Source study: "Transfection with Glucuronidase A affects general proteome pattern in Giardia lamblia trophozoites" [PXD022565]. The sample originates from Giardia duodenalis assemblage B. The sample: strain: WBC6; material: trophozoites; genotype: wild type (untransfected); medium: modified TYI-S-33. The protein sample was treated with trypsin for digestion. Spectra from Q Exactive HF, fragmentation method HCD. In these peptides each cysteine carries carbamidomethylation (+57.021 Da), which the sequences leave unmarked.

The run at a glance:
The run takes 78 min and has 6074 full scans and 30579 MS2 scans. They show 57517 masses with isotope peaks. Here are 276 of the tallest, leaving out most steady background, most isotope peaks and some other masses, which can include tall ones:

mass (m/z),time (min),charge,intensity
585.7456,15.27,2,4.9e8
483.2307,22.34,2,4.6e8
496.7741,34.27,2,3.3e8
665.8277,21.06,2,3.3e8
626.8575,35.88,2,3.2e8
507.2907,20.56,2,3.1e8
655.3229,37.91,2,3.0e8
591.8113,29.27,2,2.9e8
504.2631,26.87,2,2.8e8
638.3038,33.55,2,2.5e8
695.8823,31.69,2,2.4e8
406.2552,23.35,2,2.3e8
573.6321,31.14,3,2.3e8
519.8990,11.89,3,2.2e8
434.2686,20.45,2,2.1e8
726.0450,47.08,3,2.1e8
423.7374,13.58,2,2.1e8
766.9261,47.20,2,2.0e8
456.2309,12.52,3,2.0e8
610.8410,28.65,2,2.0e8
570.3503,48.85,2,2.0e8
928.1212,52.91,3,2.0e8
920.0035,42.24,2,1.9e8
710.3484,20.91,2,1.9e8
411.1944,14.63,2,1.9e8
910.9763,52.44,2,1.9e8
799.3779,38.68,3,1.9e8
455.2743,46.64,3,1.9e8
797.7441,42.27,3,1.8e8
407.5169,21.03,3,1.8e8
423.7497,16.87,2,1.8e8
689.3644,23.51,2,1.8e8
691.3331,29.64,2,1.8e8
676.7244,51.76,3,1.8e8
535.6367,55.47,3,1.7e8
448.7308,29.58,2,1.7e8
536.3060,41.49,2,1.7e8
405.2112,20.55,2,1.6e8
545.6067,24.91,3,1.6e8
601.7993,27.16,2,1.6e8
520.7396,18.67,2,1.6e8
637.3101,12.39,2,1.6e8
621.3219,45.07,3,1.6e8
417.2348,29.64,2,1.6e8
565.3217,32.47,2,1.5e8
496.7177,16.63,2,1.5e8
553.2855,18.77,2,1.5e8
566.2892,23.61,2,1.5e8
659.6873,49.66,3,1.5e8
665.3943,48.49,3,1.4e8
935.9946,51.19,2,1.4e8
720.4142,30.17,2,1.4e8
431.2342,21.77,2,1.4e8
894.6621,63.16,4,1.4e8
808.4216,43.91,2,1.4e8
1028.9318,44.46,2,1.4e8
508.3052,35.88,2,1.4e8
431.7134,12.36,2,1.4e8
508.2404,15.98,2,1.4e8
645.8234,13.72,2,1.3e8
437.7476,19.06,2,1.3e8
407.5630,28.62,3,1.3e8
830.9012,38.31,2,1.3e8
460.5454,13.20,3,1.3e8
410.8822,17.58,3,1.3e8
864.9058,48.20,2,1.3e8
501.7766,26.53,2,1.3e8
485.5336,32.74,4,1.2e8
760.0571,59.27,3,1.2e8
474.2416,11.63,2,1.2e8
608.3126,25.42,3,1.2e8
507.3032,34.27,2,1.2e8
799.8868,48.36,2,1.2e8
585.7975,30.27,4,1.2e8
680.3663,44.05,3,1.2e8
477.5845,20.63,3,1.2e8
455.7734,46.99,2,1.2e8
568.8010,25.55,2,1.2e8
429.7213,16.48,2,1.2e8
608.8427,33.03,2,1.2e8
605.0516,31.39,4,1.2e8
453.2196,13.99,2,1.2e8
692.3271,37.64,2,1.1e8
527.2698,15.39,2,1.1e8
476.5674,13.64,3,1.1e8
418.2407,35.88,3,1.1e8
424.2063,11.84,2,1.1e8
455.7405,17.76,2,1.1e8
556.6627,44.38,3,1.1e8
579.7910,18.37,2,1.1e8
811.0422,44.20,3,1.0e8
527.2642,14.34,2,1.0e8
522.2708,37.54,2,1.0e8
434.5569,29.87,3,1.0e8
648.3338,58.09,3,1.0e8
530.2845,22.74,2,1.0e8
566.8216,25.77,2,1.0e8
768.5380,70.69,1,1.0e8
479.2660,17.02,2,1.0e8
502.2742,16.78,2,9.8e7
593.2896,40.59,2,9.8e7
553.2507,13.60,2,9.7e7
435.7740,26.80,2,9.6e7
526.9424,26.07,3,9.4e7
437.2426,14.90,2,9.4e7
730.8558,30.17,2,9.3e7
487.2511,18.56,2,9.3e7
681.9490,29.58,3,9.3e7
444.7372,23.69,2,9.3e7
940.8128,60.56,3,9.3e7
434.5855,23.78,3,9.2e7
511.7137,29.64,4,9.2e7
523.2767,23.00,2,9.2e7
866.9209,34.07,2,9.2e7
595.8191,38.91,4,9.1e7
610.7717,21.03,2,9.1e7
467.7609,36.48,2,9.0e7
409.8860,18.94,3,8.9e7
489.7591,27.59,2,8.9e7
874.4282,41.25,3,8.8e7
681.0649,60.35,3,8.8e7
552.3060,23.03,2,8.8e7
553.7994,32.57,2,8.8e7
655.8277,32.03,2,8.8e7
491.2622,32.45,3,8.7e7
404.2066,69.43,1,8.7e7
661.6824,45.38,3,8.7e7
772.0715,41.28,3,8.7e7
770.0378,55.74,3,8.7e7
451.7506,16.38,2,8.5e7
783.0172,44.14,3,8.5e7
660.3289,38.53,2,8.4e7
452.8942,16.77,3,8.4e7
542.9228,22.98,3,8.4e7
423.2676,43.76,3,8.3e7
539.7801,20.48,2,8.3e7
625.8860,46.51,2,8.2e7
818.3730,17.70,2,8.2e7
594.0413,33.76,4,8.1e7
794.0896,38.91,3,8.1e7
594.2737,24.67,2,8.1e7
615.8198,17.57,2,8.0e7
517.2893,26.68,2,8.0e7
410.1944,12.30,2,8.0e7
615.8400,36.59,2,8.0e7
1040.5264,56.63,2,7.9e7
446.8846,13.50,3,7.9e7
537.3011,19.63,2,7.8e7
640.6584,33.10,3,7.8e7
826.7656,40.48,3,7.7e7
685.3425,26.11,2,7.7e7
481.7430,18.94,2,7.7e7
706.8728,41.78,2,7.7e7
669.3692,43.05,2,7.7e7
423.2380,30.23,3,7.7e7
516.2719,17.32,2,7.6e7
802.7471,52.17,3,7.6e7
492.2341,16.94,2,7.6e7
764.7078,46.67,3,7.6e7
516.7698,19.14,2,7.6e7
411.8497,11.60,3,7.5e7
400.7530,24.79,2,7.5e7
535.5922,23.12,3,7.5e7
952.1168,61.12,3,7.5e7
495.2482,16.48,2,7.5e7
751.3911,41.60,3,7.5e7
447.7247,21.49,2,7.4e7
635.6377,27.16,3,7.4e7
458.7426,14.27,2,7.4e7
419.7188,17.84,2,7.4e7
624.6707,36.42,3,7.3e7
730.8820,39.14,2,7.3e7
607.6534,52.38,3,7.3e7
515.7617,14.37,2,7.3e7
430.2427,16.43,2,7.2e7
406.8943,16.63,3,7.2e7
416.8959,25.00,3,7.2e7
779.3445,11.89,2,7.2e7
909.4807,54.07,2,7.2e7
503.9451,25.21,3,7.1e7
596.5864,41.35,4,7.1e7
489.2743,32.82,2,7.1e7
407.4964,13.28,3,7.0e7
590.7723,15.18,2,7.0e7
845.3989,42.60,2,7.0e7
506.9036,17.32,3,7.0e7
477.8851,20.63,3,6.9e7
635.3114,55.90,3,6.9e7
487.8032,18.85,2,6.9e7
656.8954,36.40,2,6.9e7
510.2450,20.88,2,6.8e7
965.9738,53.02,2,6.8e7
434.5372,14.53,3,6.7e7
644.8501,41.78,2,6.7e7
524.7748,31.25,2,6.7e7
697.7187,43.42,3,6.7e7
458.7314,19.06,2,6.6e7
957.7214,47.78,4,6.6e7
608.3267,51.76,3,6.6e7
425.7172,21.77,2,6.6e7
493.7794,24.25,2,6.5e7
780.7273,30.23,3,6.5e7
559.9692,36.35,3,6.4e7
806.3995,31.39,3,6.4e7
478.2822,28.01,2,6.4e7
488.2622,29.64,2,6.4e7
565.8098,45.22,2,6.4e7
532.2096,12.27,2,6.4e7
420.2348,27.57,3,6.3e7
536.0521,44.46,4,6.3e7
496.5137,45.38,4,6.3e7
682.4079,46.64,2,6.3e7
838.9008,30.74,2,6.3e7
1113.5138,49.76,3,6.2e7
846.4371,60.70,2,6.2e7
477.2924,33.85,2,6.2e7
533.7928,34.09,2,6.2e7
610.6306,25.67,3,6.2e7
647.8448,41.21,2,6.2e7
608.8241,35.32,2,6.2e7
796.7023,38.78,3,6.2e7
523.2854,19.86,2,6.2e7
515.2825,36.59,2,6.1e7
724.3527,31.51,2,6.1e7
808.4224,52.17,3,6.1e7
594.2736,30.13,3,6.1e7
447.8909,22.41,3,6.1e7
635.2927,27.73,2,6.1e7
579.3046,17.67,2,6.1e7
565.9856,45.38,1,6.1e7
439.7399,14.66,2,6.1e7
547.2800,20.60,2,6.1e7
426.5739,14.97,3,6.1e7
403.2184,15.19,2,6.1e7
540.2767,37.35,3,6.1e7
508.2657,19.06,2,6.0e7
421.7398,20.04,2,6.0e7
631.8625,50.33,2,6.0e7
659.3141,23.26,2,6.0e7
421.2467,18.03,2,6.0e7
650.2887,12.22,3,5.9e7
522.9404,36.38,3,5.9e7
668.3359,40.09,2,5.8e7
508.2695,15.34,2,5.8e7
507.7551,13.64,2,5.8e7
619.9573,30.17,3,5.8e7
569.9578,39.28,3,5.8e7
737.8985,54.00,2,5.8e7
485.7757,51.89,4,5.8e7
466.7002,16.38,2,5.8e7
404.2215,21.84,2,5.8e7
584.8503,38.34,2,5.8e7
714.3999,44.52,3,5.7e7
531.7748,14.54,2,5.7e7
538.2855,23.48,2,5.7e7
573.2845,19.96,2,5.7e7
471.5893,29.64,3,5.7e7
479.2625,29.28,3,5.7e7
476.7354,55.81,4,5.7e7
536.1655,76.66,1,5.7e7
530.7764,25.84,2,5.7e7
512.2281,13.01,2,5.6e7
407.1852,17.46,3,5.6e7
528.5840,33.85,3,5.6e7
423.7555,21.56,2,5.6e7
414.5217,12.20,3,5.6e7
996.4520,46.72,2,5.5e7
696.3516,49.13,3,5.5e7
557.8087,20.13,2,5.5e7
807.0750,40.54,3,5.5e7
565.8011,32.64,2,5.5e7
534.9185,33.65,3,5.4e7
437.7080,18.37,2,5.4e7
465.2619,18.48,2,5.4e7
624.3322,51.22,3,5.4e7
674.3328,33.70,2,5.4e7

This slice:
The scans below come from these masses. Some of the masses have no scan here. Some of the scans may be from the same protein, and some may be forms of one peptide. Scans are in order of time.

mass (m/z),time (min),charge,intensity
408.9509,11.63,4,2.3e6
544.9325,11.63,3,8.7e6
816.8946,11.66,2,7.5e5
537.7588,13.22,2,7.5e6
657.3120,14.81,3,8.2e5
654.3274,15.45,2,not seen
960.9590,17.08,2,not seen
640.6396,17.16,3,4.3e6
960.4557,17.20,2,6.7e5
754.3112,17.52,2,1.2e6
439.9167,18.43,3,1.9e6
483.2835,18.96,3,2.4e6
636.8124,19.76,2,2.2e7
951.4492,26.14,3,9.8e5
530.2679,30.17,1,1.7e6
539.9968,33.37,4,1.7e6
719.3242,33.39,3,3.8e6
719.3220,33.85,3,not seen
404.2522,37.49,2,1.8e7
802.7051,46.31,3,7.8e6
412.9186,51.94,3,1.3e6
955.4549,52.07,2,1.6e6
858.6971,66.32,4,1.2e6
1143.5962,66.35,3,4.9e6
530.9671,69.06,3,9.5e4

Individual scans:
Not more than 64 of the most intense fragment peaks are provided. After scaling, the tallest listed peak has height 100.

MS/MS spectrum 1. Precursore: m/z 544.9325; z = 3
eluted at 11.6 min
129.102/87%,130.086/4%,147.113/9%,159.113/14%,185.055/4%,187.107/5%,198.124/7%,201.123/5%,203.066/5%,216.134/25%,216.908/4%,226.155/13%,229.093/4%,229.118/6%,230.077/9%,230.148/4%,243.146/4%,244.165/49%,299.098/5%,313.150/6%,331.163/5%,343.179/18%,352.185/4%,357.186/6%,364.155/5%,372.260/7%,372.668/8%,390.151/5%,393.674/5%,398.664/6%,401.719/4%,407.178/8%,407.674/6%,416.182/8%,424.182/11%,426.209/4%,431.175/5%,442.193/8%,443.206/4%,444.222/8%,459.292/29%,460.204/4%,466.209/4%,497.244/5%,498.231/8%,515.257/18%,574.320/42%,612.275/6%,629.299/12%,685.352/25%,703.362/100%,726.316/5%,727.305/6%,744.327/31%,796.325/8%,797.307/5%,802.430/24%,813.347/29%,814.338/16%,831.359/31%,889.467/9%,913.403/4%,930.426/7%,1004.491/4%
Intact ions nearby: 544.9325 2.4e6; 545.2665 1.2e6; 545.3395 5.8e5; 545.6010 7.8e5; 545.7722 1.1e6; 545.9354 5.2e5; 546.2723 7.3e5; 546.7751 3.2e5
Suggested sequence: KNNSANDSVEDSKPK
Chance of being right: 99%
Interpreted peaks:
147.11 y1 +K
244.17 y2 +P
372.26 y3 +K
459.29 y4 +S
230.15 y4 2+
574.32 y5 +D
703.36 y6 +E
352.19 y6 2+
802.43 y7 +V
401.72 y7 2+
889.47 y8 +S
1004.49 y9 +D
243.15 b2 +KN
357.19 b3 +N
444.22 b4 +S
515.26 b5 +A
629.30 b6 +N
744.33 b7 +D
372.67 b7 2+
831.36 b8 +S
416.18 b8 2+
930.43 b9 +V
129.10 y1-H2O
130.09 y1-NH3
226.16 y2-H2O
685.35 y6-H2O
343.18 y6-H2O 2+
426.21 b4-H2O
497.24 b5-H2O
498.23 b5-NH3
612.28 b6-NH3
726.32 b7-H2O
727.31 b7-NH3
364.16 b7-NH3 2+
813.35 b8-H2O
814.34 b8-NH3
407.18 b8-H2O 2+
407.67 b8-NH3 2+
913.40 b9-NH3
159.11 int SV-CO
185.06 int DS-H2O
187.11 int SV
198.12 int SK-H2O
201.12 int VE-CO
203.07 int DS
216.13 int SK
229.09 int NN
229.12 int VE
230.08 int ND
313.15 int DSK-H2O
331.16 int DSK
431.18 int DSVE
460.20 int EDSK

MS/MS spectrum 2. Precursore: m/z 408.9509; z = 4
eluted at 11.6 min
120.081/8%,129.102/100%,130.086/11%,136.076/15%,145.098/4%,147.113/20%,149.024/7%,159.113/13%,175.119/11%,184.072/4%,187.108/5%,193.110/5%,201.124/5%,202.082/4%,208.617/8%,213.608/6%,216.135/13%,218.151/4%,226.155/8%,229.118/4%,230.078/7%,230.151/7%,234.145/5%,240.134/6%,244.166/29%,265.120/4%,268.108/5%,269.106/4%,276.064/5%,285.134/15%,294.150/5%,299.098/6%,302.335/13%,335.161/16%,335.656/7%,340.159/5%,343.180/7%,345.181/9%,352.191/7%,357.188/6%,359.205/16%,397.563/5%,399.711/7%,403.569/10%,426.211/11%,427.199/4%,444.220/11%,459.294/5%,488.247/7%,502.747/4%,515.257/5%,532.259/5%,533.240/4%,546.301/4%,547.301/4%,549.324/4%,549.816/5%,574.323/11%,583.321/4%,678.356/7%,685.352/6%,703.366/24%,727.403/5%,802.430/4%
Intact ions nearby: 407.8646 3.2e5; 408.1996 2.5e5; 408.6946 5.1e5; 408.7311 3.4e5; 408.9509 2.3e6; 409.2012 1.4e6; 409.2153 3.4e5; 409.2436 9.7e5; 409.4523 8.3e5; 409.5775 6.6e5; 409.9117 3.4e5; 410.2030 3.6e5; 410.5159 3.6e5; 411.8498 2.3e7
The same neutral mass as scan 1, at another charge and at about the same time. Shared peaks include scan 1's y1, y2, y4, y4 2+, y5, y6, y6 2+ and y7.
Suggested sequence: KNNSANDSVEDSKPK
Chance of being right: 99%
Interpreted peaks:
147.11 y1 +K
244.17 y2 +P
459.29 y4 +SK
230.15 y4 2+
574.32 y5 +D
703.37 y6 +E
352.19 y6 2+
802.43 y7 +V
502.75 y9 2+ +DS
426.21 y12 3+ +SAN
357.19 b3 +KNN
444.22 b4 +S
515.26 b5 +A
129.10 y1-H2O
130.09 y1-NH3
226.16 y2-H2O
685.35 y6-H2O
343.18 y6-H2O 2+
340.16 b3-NH3
427.20 b4-NH3
213.61 b4-H2O 2+

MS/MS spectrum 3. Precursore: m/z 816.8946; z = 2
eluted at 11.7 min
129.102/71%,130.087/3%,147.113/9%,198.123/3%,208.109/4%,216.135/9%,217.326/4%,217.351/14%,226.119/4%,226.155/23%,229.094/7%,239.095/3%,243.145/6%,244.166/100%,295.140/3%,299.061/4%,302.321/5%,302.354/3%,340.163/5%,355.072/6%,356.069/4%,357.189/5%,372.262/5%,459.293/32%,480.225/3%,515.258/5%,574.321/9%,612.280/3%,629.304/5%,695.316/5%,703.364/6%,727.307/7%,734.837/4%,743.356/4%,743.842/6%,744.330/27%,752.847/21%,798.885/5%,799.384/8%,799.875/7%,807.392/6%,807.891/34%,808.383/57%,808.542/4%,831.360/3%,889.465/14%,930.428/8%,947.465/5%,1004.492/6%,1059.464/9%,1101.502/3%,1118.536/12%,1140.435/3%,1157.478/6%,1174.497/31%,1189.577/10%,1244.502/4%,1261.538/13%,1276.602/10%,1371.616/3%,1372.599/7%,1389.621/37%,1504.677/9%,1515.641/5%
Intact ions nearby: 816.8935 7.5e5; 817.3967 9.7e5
Same neutral mass as scan 2, at another charge and at about the same time. Recurring here: scan 2's b3, b5, y1, y2, y4, y5 and y6.
Suggested sequence: KNNSANDSVEDSKPK
Chance of being right: 99%
Interpreted peaks:
147.11 y1 +K
244.17 y2 +P
372.26 y3 +K
459.29 y4 +S
574.32 y5 +D
703.36 y6 +E
889.47 y8 +SV
1004.49 y9 +D
1118.54 y10 +N
1189.58 y11 +A
1276.60 y12 +S
1504.68 y14 +NN
752.85 y14 2+
243.15 b2 +KN
357.19 b3 +N
515.26 b5 +SA
629.30 b6 +N
744.33 b7 +D
831.36 b8 +S
930.43 b9 +V
1059.46 b10 +E
1174.50 b11 +D
1261.54 b12 +S
1389.62 b13 +K
695.32 b13 2+
743.84 b14 2+ +P
129.10 y1-H2O
130.09 y1-NH3
226.16 y2-H2O
1101.50 y10-NH3
226.12 b2-NH3
340.16 b3-NH3
612.28 b6-NH3
727.31 b7-NH3
1157.48 b11-NH3
1244.50 b12-NH3
1371.62 b13-H2O
1372.60 b13-NH3
734.84 b14-H2O 2+
807.89 p-H2O 2+
808.38 p-NH3 2+
198.12 int SK-H2O
216.14 int SK
229.09 int NN

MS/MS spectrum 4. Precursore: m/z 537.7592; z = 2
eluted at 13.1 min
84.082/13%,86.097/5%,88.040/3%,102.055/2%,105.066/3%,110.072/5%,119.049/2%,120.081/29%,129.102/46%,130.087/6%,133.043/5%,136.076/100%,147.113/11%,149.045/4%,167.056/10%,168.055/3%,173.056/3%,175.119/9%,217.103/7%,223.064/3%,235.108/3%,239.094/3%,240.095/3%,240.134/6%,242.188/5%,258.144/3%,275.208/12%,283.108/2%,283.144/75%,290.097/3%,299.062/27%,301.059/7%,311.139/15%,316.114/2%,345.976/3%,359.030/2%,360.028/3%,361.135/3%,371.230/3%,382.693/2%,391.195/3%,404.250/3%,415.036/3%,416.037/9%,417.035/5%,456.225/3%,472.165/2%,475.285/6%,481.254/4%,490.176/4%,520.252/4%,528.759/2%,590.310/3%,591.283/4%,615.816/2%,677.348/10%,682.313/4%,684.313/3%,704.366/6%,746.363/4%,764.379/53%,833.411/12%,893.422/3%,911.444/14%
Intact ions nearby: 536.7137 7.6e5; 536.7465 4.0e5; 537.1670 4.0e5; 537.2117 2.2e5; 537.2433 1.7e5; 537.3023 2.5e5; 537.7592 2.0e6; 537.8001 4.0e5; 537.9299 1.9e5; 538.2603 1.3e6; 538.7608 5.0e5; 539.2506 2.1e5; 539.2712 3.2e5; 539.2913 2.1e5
Suggested sequence: YFSSDAEKK
Chance of being right: 99%
Interpreted peaks:
147.11 y1 +K
275.21 y2 +K
404.25 y3 +E
475.29 y4 +A
590.31 y5 +D
677.35 y6 +S
764.38 y7 +S
382.69 y7 2+
911.44 y8 +F
456.23 y8 2+
311.14 b2 +YF
129.10 y1-H2O
130.09 y1-NH3
746.36 y7-H2O
283.14 a2
235.11 int FS
240.13 int EK-H2O
258.14 int EK
290.10 int SSD
316.11 int DAE
361.14 int SSDA
84.08 K-NH3 immonium
88.04 D immonium
102.06 E immonium
120.08 F immonium
136.08 Y immonium

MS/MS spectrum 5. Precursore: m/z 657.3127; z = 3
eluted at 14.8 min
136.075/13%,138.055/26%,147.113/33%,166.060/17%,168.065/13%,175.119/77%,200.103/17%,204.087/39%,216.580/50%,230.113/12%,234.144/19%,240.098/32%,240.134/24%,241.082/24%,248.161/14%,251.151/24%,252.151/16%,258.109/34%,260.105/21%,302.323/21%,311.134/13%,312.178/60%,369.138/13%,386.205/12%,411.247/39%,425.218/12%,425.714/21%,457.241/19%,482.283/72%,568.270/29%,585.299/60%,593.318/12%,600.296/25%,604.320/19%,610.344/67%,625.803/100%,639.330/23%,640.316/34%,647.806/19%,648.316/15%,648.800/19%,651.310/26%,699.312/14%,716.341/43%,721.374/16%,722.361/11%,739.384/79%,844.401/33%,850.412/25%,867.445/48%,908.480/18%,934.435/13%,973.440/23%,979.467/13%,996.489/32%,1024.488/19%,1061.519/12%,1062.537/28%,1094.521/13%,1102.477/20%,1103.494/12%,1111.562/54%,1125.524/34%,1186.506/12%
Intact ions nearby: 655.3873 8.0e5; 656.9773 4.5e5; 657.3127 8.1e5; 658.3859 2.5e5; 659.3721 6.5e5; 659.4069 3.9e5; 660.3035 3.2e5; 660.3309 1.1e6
Suggested sequence: KEQAQMQEEQEQAVHR isolated at M+1
Chance of being right: 99%
Interpreted peaks:
175.12 y1 +R
312.18 y2 +H
411.25 y3 +V
482.28 y4 +A
610.34 y5 +Q
739.38 y6 +E
867.45 y7 +Q
996.49 y8 +E
1125.52 y9 +E
386.21 b3 +KEQ
457.24 b4 +A
585.30 b5 +Q
716.34 b6 +M
844.40 b7 +Q
973.44 b8 +E
1102.48 b9 +E
593.32 y5-NH3
721.37 y6-H2O
722.36 y6-NH3
850.41 y7-NH3
425.22 y7-H2O 2+
425.71 y7-NH3 2+
979.47 y8-NH3
240.13 b2-H2O
568.27 b5-NH3
699.31 b6-NH3
651.31 p-NH3 3+
200.10 int QA
230.11 int EQ-CO
240.10 int EQ-H2O
258.11 int EQ
260.11 int QM

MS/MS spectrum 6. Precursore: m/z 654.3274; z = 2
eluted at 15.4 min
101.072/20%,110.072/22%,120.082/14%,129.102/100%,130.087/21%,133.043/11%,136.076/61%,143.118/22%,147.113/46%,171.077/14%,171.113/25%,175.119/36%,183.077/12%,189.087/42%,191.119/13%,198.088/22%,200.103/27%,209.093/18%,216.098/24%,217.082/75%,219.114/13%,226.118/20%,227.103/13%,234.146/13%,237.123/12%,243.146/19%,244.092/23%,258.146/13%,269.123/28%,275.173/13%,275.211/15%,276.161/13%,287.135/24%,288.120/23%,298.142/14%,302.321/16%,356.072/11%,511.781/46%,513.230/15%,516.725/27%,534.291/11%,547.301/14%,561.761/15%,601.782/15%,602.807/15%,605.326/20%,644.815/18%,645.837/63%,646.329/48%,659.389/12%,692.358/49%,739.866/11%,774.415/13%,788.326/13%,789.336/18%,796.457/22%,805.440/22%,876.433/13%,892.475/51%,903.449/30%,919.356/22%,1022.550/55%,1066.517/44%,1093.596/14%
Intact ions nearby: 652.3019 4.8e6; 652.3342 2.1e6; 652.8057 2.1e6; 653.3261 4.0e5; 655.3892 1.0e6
Suggested sequence: SEAQSLSASTAQK
Chance of being right: 99%
Interpreted peaks:
147.11 y1 +K
275.17 y2 +Q
534.29 y5 +STA
605.33 y6 +A
692.36 y7 +S
805.44 y8 +L
892.48 y9 +S
217.08 b2 +SE
288.12 b3 +A
129.10 y1-H2O
130.09 y1-NH3
258.15 y2-NH3
189.09 a2
269.12 int AQS-H2O
287.14 int AQS
101.07 Q immonium
Likely also present: NKYEDEINKR, 2+, precursor 654.83. Ions: y1 175.12, b2 243.15, y5 659.39, y6 774.42, y7 903.45, y8 1066.52

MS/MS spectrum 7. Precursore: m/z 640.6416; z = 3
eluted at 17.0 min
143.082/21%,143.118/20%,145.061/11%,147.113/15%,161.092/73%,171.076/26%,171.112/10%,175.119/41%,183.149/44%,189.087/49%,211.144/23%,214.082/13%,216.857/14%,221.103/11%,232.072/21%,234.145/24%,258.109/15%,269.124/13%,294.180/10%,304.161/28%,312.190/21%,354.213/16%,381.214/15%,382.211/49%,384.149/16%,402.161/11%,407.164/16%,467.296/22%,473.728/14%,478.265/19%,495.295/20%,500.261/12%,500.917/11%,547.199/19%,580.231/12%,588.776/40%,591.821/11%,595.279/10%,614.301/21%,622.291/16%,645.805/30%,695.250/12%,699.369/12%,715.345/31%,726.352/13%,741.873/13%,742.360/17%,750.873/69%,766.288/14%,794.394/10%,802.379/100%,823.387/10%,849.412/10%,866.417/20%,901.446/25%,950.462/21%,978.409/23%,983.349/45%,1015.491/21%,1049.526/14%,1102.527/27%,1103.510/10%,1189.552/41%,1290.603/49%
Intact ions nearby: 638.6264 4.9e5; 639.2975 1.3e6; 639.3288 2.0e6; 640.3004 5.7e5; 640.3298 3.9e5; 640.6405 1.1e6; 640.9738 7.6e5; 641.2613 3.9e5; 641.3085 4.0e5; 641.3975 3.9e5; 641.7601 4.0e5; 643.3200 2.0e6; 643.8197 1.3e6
Suggested sequence: TSSGSPITSSNVSTNSTHR
Chance of being right: 99%
Interpreted peaks:
175.12 y1 +R
500.26 y4 +STH
614.30 y5 +N
715.35 y6 +T
802.38 y7 +S
901.45 y8 +V
1015.49 y9 +N
1102.53 y10 +S
1189.55 y11 +S
595.28 y11 2+
1290.60 y12 +T
645.81 y12 2+
750.87 y14 2+ +PI
794.39 y15 2+ +S
866.42 y17 2+ +SG
189.09 b2 +TS
741.87 y14-H2O 2+
742.36 y14-NH3 2+
171.08 b2-H2O
258.11 b3-H2O
402.16 b5-H2O
161.09 a2
145.06 int SG
183.15 int PI-CO
211.14 int PI
294.18 int PIT-H2O
312.19 int PIT

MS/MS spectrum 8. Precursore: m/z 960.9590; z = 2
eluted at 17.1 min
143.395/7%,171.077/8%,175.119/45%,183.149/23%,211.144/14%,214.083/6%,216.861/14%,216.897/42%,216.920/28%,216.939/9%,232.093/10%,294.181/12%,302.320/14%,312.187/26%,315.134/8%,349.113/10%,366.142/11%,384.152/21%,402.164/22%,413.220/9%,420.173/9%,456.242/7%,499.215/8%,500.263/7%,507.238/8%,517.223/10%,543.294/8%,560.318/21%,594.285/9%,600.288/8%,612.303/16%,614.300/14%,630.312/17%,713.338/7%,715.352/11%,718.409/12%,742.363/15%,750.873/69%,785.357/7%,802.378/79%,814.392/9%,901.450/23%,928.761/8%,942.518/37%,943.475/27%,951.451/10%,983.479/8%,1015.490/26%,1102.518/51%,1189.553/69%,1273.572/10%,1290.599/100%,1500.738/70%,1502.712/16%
Suggested sequence: TSSGSPITSSNVSTNSTHR isolated at M+1
Chance of being right: 99%
Interpreted peaks:
175.12 y1 +R
413.22 y3 +TH
500.26 y4 +S
614.30 y5 +N
715.35 y6 +T
802.38 y7 +S
901.45 y8 +V
1015.49 y9 +N
1102.52 y10 +S
1189.55 y11 +S
1290.60 y12 +T
1500.74 y14 +PI
750.87 y14 2+
420.17 b5
517.22 b6 +P
630.31 b7 +I
785.36 y7-NH3
1273.57 y12-NH3
742.36 y14-NH3 2+
814.39 y16-NH3 2+
171.08 b2-H2O
315.13 b4-H2O
402.16 b5-H2O
499.22 b6-H2O
612.30 b7-H2O
713.34 b8-H2O
951.45 p-H2O 2+
183.15 int PI-CO
211.14 int PI
214.08 int SSG-H2O
232.09 int SSG

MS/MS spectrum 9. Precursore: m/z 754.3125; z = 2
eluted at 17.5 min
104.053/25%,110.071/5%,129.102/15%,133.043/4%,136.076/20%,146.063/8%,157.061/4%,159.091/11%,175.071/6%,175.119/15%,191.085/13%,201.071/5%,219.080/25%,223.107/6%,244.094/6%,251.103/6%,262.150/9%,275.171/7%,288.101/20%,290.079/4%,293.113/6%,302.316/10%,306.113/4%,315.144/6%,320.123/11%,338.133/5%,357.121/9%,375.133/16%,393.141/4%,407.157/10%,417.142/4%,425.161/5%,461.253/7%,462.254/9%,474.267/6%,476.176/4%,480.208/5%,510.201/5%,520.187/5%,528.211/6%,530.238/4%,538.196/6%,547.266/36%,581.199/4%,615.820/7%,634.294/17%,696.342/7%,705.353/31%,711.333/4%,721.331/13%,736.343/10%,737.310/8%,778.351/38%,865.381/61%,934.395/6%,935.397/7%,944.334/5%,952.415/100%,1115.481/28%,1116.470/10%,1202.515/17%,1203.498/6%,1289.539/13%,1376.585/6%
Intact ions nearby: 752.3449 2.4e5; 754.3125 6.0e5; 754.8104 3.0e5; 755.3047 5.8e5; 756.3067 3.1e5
Suggested sequence: MSSSYSSGSSPGMSR
Chance of being right: 99%
Interpreted peaks:
175.12 y1 +R
262.15 y2 +S
547.27 y5 +PGM
634.29 y6 +S
721.33 y7 +S
778.35 y8 +G
865.38 y9 +S
952.42 y10 +S
1115.48 y11 +Y
1202.52 y12 +S
1289.54 y13 +S
1376.59 y14 +S
219.08 b2 +MS
306.11 b3 +S
393.14 b4 +S
530.24 y5-NH3
934.40 y10-H2O
935.40 y10-NH3
201.07 b2-H2O
288.10 b3-H2O
375.13 b4-H2O
538.20 b5-H2O
191.09 a2
157.06 int SS-H2O
175.07 int SS
223.11 int SY-CO
251.10 int SY
320.12 int SSY-H2O
338.13 int SSY
104.05 M immonium
136.08 Y immonium

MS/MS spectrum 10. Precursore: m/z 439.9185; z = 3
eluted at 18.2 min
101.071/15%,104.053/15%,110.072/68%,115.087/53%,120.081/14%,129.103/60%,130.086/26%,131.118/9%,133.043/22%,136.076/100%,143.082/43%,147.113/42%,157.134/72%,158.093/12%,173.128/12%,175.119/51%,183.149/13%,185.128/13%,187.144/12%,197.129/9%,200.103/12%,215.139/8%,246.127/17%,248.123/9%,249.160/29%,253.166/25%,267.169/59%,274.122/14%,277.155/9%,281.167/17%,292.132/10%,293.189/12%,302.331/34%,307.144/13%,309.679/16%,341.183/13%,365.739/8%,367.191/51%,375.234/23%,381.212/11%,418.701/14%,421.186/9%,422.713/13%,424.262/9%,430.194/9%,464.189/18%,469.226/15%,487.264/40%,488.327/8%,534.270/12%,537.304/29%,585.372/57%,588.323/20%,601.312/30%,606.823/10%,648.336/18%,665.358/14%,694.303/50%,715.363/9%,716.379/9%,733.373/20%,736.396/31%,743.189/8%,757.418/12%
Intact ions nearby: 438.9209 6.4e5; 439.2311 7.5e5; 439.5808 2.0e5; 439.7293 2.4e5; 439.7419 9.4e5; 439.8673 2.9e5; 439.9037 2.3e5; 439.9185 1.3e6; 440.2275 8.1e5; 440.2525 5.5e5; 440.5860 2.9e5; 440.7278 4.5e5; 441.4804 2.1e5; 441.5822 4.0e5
Suggested sequence: LRPGHGDPITVR
Chance of being right: 99%
Interpreted peaks:
175.12 y1 +R
375.23 y3 +TV
585.37 y5 +PI
293.19 y5 2+
757.42 y7 +GD
424.26 b4
281.17 b5 2+ +H
309.68 b6 2+ +G
733.37 b7 +D
367.19 b7 2+
158.09 y1-NH3
253.17 b2-NH3
601.31 b6-NH3
715.36 b7-H2O
464.19 int PGHGD
110.07 H immonium

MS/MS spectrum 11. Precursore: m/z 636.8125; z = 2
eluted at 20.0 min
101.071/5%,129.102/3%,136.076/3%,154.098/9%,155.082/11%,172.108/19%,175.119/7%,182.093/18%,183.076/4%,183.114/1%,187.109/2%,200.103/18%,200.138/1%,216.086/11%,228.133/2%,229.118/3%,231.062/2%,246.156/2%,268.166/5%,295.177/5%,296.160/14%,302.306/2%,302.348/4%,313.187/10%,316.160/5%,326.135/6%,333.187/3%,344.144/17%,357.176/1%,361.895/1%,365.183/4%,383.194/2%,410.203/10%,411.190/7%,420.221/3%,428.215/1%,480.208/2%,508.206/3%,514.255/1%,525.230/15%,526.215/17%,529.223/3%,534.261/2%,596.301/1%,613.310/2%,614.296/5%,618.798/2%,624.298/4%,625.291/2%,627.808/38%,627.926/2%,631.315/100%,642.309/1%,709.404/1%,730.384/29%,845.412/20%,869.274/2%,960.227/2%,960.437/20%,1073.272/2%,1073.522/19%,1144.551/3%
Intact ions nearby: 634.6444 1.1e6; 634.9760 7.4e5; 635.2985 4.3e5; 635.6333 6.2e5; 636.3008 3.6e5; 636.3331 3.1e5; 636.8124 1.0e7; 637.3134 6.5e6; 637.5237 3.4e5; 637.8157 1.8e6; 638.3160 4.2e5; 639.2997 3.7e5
Suggested sequence: QALDDVPNSSAR
Chance of being right: 99%
Interpreted peaks:
175.12 y1 +R
246.16 y2 +A
333.19 y3 +S
420.22 y4 +S
534.26 y5 +N
631.32 y6 +P
316.16 y6 2+
730.38 y7 +V
845.41 y8 +D
960.44 y9 +D
1073.52 y10 +L
1144.55 y11 +A
200.10 b2 +QA
313.19 b3 +L
428.22 b4 +D
642.31 b6 +DV
613.31 y6-H2O
614.30 y6-NH3
182.09 b2-H2O
183.08 b2-NH3
295.18 b3-H2O
296.16 b3-NH3
410.20 b4-H2O
411.19 b4-NH3
525.23 b5-H2O
526.22 b5-NH3
624.30 b6-H2O
101.07 a1
172.11 a2
627.81 p-H2O 2+
229.12 int LD
231.06 int DD
344.14 int LDD

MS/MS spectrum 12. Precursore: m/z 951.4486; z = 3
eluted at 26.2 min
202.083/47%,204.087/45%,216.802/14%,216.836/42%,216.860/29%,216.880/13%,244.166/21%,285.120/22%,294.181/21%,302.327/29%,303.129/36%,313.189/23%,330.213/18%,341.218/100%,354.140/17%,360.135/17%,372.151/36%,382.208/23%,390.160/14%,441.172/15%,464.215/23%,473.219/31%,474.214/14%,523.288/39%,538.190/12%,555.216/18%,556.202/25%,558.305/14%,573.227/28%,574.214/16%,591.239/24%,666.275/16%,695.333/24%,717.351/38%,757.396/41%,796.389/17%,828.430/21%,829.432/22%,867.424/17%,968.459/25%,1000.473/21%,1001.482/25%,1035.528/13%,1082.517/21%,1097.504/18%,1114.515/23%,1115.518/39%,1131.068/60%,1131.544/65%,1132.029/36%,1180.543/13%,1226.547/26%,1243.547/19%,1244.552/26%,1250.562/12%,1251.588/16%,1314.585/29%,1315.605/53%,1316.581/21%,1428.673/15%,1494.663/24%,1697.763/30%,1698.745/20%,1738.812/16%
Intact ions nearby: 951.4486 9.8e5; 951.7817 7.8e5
Suggested sequence: not identified
Seems to contain ions of: SNTSSNPPGPDSDLKKEETATGDSAAFK, 3+, precursor 951.11. Ions: b2 202.08, y2 294.18, b3 303.13, b4 390.16, y5 523.29, b6 591.24, y7 695.33, y8 796.39, y9 867.42, y11 1097.50, y12 1226.55

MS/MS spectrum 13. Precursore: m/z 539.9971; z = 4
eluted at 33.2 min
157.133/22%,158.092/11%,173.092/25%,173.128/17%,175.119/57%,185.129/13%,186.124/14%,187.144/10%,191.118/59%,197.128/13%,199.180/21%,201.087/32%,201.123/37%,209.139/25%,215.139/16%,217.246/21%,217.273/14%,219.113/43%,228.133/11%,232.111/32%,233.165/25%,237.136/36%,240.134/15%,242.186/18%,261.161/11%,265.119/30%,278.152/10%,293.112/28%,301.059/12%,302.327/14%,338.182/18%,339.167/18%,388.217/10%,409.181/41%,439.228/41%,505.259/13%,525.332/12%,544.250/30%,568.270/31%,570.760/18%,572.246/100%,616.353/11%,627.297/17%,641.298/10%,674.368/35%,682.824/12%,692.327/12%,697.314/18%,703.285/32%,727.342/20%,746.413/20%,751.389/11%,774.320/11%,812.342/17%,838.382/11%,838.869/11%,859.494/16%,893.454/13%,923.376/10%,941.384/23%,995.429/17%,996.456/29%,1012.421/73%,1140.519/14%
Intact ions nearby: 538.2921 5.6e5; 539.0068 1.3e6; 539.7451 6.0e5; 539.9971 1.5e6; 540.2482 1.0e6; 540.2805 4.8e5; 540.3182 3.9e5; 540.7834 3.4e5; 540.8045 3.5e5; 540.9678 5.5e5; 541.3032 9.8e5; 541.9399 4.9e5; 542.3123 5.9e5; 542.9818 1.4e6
Suggested sequence: HVGDYMAELKAEDEETYR isolated at M+1
Chance of being right: 99%
Interpreted peaks:
175.12 y1 +R
338.18 y2 +Y
439.23 y3 +T
568.27 y4 +E
697.31 y5 +E
812.34 y6 +D
941.38 y7 +E
1012.42 y8 +A
1140.52 y9 +K
570.76 y9 2+
627.30 y10 2+ +L
727.34 y12 2+ +AE
237.14 b2 +HV
409.18 b4 +GD
572.25 b5 +Y
703.29 b6 +M
774.32 b7 +A
158.09 y1-NH3
923.38 y7-H2O
682.82 y11-H2O 2+
209.14 a2
544.25 a5
173.09 int AE-CO
201.09 int AE
242.19 int LK
265.12 int TY

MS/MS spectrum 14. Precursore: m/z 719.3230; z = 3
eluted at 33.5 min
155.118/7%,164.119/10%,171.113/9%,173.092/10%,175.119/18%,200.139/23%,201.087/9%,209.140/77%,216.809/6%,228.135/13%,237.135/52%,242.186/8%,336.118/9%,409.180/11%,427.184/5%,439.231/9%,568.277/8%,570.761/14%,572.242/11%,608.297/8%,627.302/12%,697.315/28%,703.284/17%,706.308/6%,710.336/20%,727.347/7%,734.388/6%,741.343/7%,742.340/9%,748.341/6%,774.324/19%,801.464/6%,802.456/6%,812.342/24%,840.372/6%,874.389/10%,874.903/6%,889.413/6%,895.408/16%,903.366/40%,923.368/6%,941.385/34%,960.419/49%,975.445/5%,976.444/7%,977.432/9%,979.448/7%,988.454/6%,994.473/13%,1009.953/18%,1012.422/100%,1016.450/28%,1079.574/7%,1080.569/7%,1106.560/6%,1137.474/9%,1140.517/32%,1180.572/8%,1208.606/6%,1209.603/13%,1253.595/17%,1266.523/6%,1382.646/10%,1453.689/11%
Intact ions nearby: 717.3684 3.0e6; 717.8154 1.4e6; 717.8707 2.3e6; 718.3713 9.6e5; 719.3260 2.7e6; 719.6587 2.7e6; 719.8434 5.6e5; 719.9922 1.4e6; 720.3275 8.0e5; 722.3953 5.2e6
Suggested sequence: HVGDYMAELKAEDEETYR
Chance of being right: 99%
Interpreted peaks:
175.12 y1 +R
439.23 y3 +TY
568.28 y4 +E
697.32 y5 +E
812.34 y6 +D
941.39 y7 +E
1012.42 y8 +A
1140.52 y9 +K
570.76 y9 2+
1253.60 y10 +L
627.30 y10 2+
1382.65 y11 +E
1453.69 y12 +A
727.35 y12 2+
874.39 y14 2+ +YM
960.42 y16 2+ +GD
1009.95 y17 2+ +V
237.14 b2 +HV
409.18 b4 +GD
572.24 b5 +Y
703.28 b6 +M
774.32 b7 +A
903.37 b8 +E
1016.45 b9 +L
608.30 b11 2+ +KA
923.37 y7-H2O
209.14 a2
988.45 a9
173.09 int AE-CO
200.14 int KA
201.09 int AE
242.19 int LK
336.12 int GDY

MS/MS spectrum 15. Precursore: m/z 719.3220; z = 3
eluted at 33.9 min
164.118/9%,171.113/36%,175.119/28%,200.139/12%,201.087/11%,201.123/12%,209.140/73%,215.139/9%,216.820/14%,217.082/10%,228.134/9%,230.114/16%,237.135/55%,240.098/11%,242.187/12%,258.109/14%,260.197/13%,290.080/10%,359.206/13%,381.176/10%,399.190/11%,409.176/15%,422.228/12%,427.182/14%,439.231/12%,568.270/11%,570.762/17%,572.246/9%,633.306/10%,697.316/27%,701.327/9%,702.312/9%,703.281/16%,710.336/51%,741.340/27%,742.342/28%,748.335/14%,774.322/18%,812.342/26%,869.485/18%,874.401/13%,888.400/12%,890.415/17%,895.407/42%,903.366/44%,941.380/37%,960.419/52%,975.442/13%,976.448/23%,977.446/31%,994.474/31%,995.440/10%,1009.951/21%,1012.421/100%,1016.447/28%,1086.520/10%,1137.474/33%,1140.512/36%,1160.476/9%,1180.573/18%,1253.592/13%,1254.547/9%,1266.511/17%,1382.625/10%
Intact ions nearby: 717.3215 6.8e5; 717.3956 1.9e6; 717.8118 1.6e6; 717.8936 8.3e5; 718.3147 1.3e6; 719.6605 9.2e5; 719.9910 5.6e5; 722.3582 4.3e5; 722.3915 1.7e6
The same precursor as scan 14 and at about the same time. Recurring here: that scan's y8, y9, y9 2+, y10, y11, y14 2+, y16 2+ and y17 2+.
Suggested sequence: HVGDYMAELKAEDEETYR
Chance of being right: 99%
Interpreted peaks:
175.12 y1 +R
439.23 y3 +TY
568.27 y4 +E
697.32 y5 +E
812.34 y6 +D
941.38 y7 +E
1012.42 y8 +A
1140.51 y9 +K
570.76 y9 2+
1253.59 y10 +L
1382.63 y11 +E
874.40 y14 2+ +YMA
960.42 y16 2+ +GD
1009.95 y17 2+ +V
237.14 b2 +HV
572.25 b5 +GDY
703.28 b6 +M
774.32 b7 +A
903.37 b8 +E
1016.45 b9 +L
209.14 a2
200.14 int KA
201.09 int AE
242.19 int LK

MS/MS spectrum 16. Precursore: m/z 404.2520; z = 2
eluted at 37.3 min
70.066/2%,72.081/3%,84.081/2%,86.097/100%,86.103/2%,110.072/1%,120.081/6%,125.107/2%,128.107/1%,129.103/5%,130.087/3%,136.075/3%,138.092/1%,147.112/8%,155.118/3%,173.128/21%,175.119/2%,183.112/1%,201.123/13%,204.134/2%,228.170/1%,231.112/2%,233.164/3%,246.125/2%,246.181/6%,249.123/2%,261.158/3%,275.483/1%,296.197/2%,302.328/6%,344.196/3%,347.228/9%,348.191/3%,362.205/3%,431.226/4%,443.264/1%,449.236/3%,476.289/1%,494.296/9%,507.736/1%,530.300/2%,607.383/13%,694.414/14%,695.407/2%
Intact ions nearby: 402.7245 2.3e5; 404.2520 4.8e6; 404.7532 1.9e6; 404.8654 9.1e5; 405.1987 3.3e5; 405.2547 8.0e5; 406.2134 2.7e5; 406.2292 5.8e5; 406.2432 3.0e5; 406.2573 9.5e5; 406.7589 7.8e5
Suggested sequence: LSLFTVK
Chance of being right: 99%
Interpreted peaks:
147.11 y1 +K
246.18 y2 +V
347.23 y3 +T
494.30 y4 +F
607.38 y5 +L
694.41 y6 +S
201.12 b2 +LS
129.10 y1-H2O
130.09 y1-NH3
228.17 y2-H2O
476.29 y4-H2O
183.11 b2-H2O
296.20 b3-H2O
443.26 b4-H2O
173.13 a2
231.11 int FT-H2O
233.16 int LF-CO
249.12 int FT
261.16 int LF
344.20 int LFT-H2O
348.19 int SLF
362.21 int LFT
449.24 int SLFT
72.08 V immonium
84.08 K-NH3 immonium
86.10 L/I immonium
120.08 F immonium

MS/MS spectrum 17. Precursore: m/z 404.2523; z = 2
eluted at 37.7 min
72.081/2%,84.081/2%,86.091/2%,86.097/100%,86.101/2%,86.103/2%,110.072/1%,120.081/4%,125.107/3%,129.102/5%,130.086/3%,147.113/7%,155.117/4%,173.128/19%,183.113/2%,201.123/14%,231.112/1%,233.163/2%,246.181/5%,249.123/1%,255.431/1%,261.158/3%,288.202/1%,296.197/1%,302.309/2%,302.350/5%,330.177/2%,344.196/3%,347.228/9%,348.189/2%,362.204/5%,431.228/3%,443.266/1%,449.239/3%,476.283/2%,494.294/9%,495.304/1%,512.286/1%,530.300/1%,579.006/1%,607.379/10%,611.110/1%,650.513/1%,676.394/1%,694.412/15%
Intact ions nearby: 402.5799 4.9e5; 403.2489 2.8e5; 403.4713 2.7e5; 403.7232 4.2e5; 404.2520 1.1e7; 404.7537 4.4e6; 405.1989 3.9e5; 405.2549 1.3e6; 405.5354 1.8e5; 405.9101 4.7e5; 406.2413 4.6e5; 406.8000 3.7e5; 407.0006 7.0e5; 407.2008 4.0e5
Same precursor as scan 16 and at about the same time. Shared peaks include that scan's b2, y1, y2, y3, y4, y5 and y6.
Suggested sequence: LSLFTVK
Chance of being right: 99%
Interpreted peaks:
147.11 y1 +K
246.18 y2 +V
347.23 y3 +T
494.29 y4 +F
607.38 y5 +L
694.41 y6 +S
201.12 b2 +LS
129.10 y1-H2O
130.09 y1-NH3
476.28 y4-H2O
183.11 b2-H2O
296.20 b3-H2O
443.27 b4-H2O
173.13 a2
231.11 int FT-H2O
233.16 int LF-CO
249.12 int FT
261.16 int LF
344.20 int LFT-H2O
348.19 int SLF
362.20 int LFT
449.24 int SLFT
72.08 V immonium
84.08 K-NH3 immonium
86.10 L/I immonium
120.08 F immonium

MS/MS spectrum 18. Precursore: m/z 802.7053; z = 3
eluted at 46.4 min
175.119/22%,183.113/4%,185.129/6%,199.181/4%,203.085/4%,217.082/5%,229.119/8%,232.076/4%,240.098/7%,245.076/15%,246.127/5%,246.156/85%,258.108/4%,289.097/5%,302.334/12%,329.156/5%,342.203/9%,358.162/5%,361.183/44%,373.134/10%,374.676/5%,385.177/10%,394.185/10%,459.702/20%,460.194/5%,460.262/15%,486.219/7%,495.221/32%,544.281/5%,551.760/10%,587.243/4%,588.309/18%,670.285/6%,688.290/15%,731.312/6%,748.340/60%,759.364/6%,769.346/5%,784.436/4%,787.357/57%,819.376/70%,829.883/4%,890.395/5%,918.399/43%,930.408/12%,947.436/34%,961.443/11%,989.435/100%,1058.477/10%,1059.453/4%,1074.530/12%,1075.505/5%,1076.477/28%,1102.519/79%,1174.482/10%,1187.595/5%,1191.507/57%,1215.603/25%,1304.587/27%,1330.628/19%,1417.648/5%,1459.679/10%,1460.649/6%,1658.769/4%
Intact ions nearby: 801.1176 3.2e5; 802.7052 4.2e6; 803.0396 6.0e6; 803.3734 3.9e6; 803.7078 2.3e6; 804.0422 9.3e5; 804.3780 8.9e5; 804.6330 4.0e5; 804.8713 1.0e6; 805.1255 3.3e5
Suggested sequence: RGDEETVMALLDEQACQVDAR
Chance of being right: 99%
Interpreted peaks:
175.12 y1 +R
246.16 y2 +A
361.18 y3 +D
588.31 y5 +QV
748.34 y6 +C
374.68 y6 2+
819.38 y7 +A
947.44 y8 +Q
1076.48 y9 +E
1191.51 y10 +D
1304.59 y11 +L
329.16 b3 +RGD
587.24 b5 +EE
688.29 b6 +T
787.36 b7 +V
394.19 b7 2+
918.40 b8 +M
459.70 b8 2+
989.44 b9 +A
495.22 b9 2+
1102.52 b10 +L
551.76 b10 2+
1215.60 b11 +L
1330.63 b12 +D
1459.68 b13 +E
1658.77 b15 +QA
829.88 b15 2+
731.31 y6-NH3
930.41 y8-NH3
1058.48 y9-H2O
1059.45 y9-NH3
1174.48 y10-NH3
670.29 b6-H2O
769.35 b7-H2O
385.18 b7-H2O 2+
486.22 b9-H2O 2+
759.36 a7
961.44 a9
1074.53 a10
185.13 int AL
203.09 int MA
217.08 int DE-CO
229.12 int LD
232.08 int AC
240.10 int EQ-H2O
245.08 int DE
258.11 int EQ
289.10 int CQ
342.20 int LLD
358.16 int LDE
373.13 int DEQ

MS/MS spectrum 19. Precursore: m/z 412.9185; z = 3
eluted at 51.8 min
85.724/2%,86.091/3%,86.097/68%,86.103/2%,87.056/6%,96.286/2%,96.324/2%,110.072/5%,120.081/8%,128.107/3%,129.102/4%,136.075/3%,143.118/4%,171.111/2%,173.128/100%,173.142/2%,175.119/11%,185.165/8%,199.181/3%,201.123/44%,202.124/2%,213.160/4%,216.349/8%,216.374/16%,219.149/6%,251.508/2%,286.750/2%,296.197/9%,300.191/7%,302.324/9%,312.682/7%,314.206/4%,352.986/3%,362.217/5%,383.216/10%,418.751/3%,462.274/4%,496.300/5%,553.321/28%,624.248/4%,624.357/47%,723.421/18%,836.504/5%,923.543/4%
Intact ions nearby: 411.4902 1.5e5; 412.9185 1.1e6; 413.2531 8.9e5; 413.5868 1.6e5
Suggested sequence: SLISLVAGLAHR
Chance of being right: 99%
Interpreted peaks:
175.12 y1 +R
383.22 y3 +AH
496.30 y4 +L
553.32 y5 +G
624.36 y6 +A
312.68 y6 2+
723.42 y7 +V
362.22 y7 2+
836.50 y8 +L
418.75 y8 2+
923.54 y9 +S
462.27 y9 2+
201.12 b2 +SL
314.21 b3 +I
296.20 b3-H2O
173.13 a2
143.12 int VA-CO
171.11 int VA
185.17 int LV-CO
213.16 int LV
300.19 int SLV
86.10 L/I immonium
110.07 H immonium

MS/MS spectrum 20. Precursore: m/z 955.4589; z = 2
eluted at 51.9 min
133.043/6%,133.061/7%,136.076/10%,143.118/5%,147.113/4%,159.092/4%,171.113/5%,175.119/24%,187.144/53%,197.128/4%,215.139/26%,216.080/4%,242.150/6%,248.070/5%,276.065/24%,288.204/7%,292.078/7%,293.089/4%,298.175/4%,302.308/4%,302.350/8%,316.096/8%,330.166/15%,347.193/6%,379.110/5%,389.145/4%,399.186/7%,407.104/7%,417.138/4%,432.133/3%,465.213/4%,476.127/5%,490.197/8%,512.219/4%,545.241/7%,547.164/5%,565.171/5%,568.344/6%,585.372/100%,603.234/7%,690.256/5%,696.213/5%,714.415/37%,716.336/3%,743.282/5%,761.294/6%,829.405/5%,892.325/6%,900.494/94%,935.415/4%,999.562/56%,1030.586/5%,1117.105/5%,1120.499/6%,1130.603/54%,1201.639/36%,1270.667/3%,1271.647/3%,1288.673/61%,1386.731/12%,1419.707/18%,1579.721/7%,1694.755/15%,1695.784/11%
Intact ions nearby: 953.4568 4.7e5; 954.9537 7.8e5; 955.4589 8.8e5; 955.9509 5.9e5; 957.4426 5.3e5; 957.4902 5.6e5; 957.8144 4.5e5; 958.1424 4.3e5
Suggested sequence: TIDCMSAMVWEPSLIR isolated at M+1
Chance of being right: 99%
Interpreted peaks:
175.12 y1 +R
288.20 y2 +I
585.37 y5 +PSL
714.42 y6 +E
900.49 y7 +W
999.56 y8 +V
1130.60 y9 +M
1201.64 y10 +A
1288.67 y11 +S
1419.71 y12 +M
1694.76 y14 +DC
215.14 b2 +TI
330.17 b3 +D
490.20 b4 +C
568.34 y5-NH3
1270.67 y11-H2O
1271.65 y11-NH3
197.13 b2-H2O
690.26 b6-H2O
761.29 b7-H2O
187.14 a2
248.07 int DC-CO
276.07 int DC
292.08 int CM
298.18 int PSL
379.11 int CMS
407.10 int DCM
133.04 C(cam) immonium
159.09 W immonium

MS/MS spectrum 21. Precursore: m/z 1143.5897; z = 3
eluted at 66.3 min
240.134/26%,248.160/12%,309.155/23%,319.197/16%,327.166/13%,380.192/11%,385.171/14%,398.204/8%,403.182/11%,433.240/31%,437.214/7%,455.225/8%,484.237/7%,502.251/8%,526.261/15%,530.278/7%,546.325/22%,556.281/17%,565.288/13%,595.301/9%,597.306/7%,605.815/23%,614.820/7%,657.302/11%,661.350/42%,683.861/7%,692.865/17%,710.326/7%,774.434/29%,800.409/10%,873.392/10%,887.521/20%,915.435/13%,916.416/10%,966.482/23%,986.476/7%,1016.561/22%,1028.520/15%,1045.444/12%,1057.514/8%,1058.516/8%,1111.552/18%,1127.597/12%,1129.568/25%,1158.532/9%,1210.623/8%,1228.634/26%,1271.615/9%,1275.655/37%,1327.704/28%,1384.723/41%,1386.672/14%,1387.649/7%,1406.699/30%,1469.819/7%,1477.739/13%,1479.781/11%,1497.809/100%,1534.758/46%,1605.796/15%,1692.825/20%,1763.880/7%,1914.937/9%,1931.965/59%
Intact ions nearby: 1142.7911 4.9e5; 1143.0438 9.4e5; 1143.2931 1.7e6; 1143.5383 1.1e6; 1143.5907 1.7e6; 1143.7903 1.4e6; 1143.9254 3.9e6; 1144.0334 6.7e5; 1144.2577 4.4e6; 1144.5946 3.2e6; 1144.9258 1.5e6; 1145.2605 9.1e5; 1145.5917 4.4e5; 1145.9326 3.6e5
Suggested sequence: KACGLGNVDLTVVGIPAASAGAMMQEIIDLNATK
Chance of being right: 99%
Interpreted peaks:
248.16 y2 +TK
319.20 y3 +A
433.24 y4 +N
546.33 y5 +L
661.35 y6 +D
774.43 y7 +I
887.52 y8 +I
1016.56 y9 +E
1275.66 y11 +MQ
1406.70 y12 +M
1477.74 y13 +A
1534.76 y14 +G
1605.80 y15 +A
1692.83 y16 +S
1763.88 y17 +A
1931.97 y19 +PA
966.48 y19 2+
530.28 b5
800.41 b8 +GNV
915.44 b9 +D
1028.52 b10 +L
1129.57 b11 +T
565.29 b11 2+
1228.63 b12 +V
614.82 b12 2+
1327.70 b13 +V
1384.72 b14 +G
692.87 b14 2+
1497.81 b15 +I
1271.62 b26 2+
1127.60 y10-NH3
1914.94 y19-NH3
1111.55 b11-H2O
556.28 b11-H2O 2+
1210.62 b12-H2O
605.82 b12-H2O 2+
683.86 b14-H2O 2+
1469.82 a15
240.13 int PAA
327.17 int PAAS
398.20 int PAASA
455.23 int PAASAG
Likely also present: VSDTVVEPYNATLSVHQLVEHADEVFCIDNEALYDICFR, 4+, precursor 1142.79. Ions: b4 403.18, b5 502.25, y4 595.30, y5 710.33, y6 873.39, y7 986.48, y8 1057.51

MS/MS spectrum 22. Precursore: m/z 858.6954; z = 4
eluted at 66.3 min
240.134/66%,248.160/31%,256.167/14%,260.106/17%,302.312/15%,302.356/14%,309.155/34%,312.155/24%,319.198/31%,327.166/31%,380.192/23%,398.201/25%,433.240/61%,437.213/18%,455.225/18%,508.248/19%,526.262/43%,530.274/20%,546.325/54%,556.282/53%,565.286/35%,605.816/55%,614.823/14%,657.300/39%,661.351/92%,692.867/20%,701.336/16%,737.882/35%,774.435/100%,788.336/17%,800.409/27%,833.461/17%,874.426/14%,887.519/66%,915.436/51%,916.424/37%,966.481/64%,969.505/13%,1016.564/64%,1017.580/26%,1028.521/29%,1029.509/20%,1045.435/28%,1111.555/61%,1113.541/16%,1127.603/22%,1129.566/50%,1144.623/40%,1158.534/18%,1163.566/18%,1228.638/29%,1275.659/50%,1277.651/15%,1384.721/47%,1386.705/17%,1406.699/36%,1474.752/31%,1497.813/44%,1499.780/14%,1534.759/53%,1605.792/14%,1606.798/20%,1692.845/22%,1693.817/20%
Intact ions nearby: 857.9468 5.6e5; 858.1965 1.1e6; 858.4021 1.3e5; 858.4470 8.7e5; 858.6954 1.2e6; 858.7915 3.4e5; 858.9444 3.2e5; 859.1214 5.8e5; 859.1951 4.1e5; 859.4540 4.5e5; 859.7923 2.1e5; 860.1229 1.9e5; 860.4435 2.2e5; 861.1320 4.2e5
Suggested sequence: KACGLGNVDLTVVGIPAASAGAMMQEIIDLNATK isolated at M+3
Chance of being right: 99%
Interpreted peaks:
248.16 y2 +TK
319.20 y3 +A
433.24 y4 +N
546.33 y5 +L
661.35 y6 +D
774.44 y7 +I
887.52 y8 +I
1016.56 y9 +E
1144.62 y10 +Q
1275.66 y11 +M
1406.70 y12 +M
1534.76 y14 +GA
1605.79 y15 +A
966.48 y19 2+
530.27 b5
701.34 b7 +GN
800.41 b8 +V
915.44 b9 +D
1028.52 b10 +L
1129.57 b11 +T
565.29 b11 2+
1228.64 b12 +V
614.82 b12 2+
1384.72 b14 +VG
692.87 b14 2+
1497.81 b15 +I
833.46 b17 2+ +PA
1127.60 y10-NH3
1606.80 y32-NH3 2+
1111.56 b11-H2O
556.28 b11-H2O 2+
605.82 b12-H2O 2+
240.13 int PAA
256.17 int VVG
260.11 int MQ
327.17 int PAAS
398.20 int PAASA
455.23 int PAASAG

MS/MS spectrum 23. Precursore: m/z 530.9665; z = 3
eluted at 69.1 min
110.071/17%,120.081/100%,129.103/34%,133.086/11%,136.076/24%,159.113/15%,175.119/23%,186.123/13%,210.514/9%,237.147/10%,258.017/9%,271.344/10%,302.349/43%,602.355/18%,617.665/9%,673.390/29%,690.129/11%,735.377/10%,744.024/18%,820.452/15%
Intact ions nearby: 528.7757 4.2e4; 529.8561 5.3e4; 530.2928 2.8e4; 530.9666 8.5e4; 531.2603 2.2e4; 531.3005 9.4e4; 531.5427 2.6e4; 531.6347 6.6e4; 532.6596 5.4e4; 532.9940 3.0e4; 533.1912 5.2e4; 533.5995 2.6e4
Suggested sequence: none found

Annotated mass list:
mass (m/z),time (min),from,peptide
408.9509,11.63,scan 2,KNNSANDSVEDSKPK
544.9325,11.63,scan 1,KNNSANDSVEDSKPK
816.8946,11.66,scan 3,KNNSANDSVEDSKPK
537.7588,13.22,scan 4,YFSSDAEKK
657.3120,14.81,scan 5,KEQAQMQEEQEQAVHR isolated at M+1
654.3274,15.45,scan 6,SEAQSLSASTAQK
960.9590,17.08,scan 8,TSSGSPITSSNVSTNSTHR isolated at M+1
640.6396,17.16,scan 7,TSSGSPITSSNVSTNSTHR
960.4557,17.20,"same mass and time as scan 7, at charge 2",TSSGSPITSSNVSTNSTHR
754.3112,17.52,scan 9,MSSSYSSGSSPGMSR
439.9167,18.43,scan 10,LRPGHGDPITVR
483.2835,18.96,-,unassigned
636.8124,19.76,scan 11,QALDDVPNSSAR
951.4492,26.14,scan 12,unassigned
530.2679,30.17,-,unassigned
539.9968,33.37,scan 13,HVGDYMAELKAEDEETYR isolated at M+1
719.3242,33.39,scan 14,HVGDYMAELKAEDEETYR
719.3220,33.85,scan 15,HVGDYMAELKAEDEETYR
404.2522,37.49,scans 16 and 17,LSLFTVK
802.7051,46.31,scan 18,RGDEETVMALLDEQACQVDAR
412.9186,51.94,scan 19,SLISLVAGLAHR
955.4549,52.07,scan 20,TIDCMSAMVWEPSLIR isolated at M+1
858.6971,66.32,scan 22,KACGLGNVDLTVVGIPAASAGAMMQEIIDLNATK isolated at M+3
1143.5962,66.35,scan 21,KACGLGNVDLTVVGIPAASAGAMMQEIIDLNATK
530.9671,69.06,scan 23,unassigned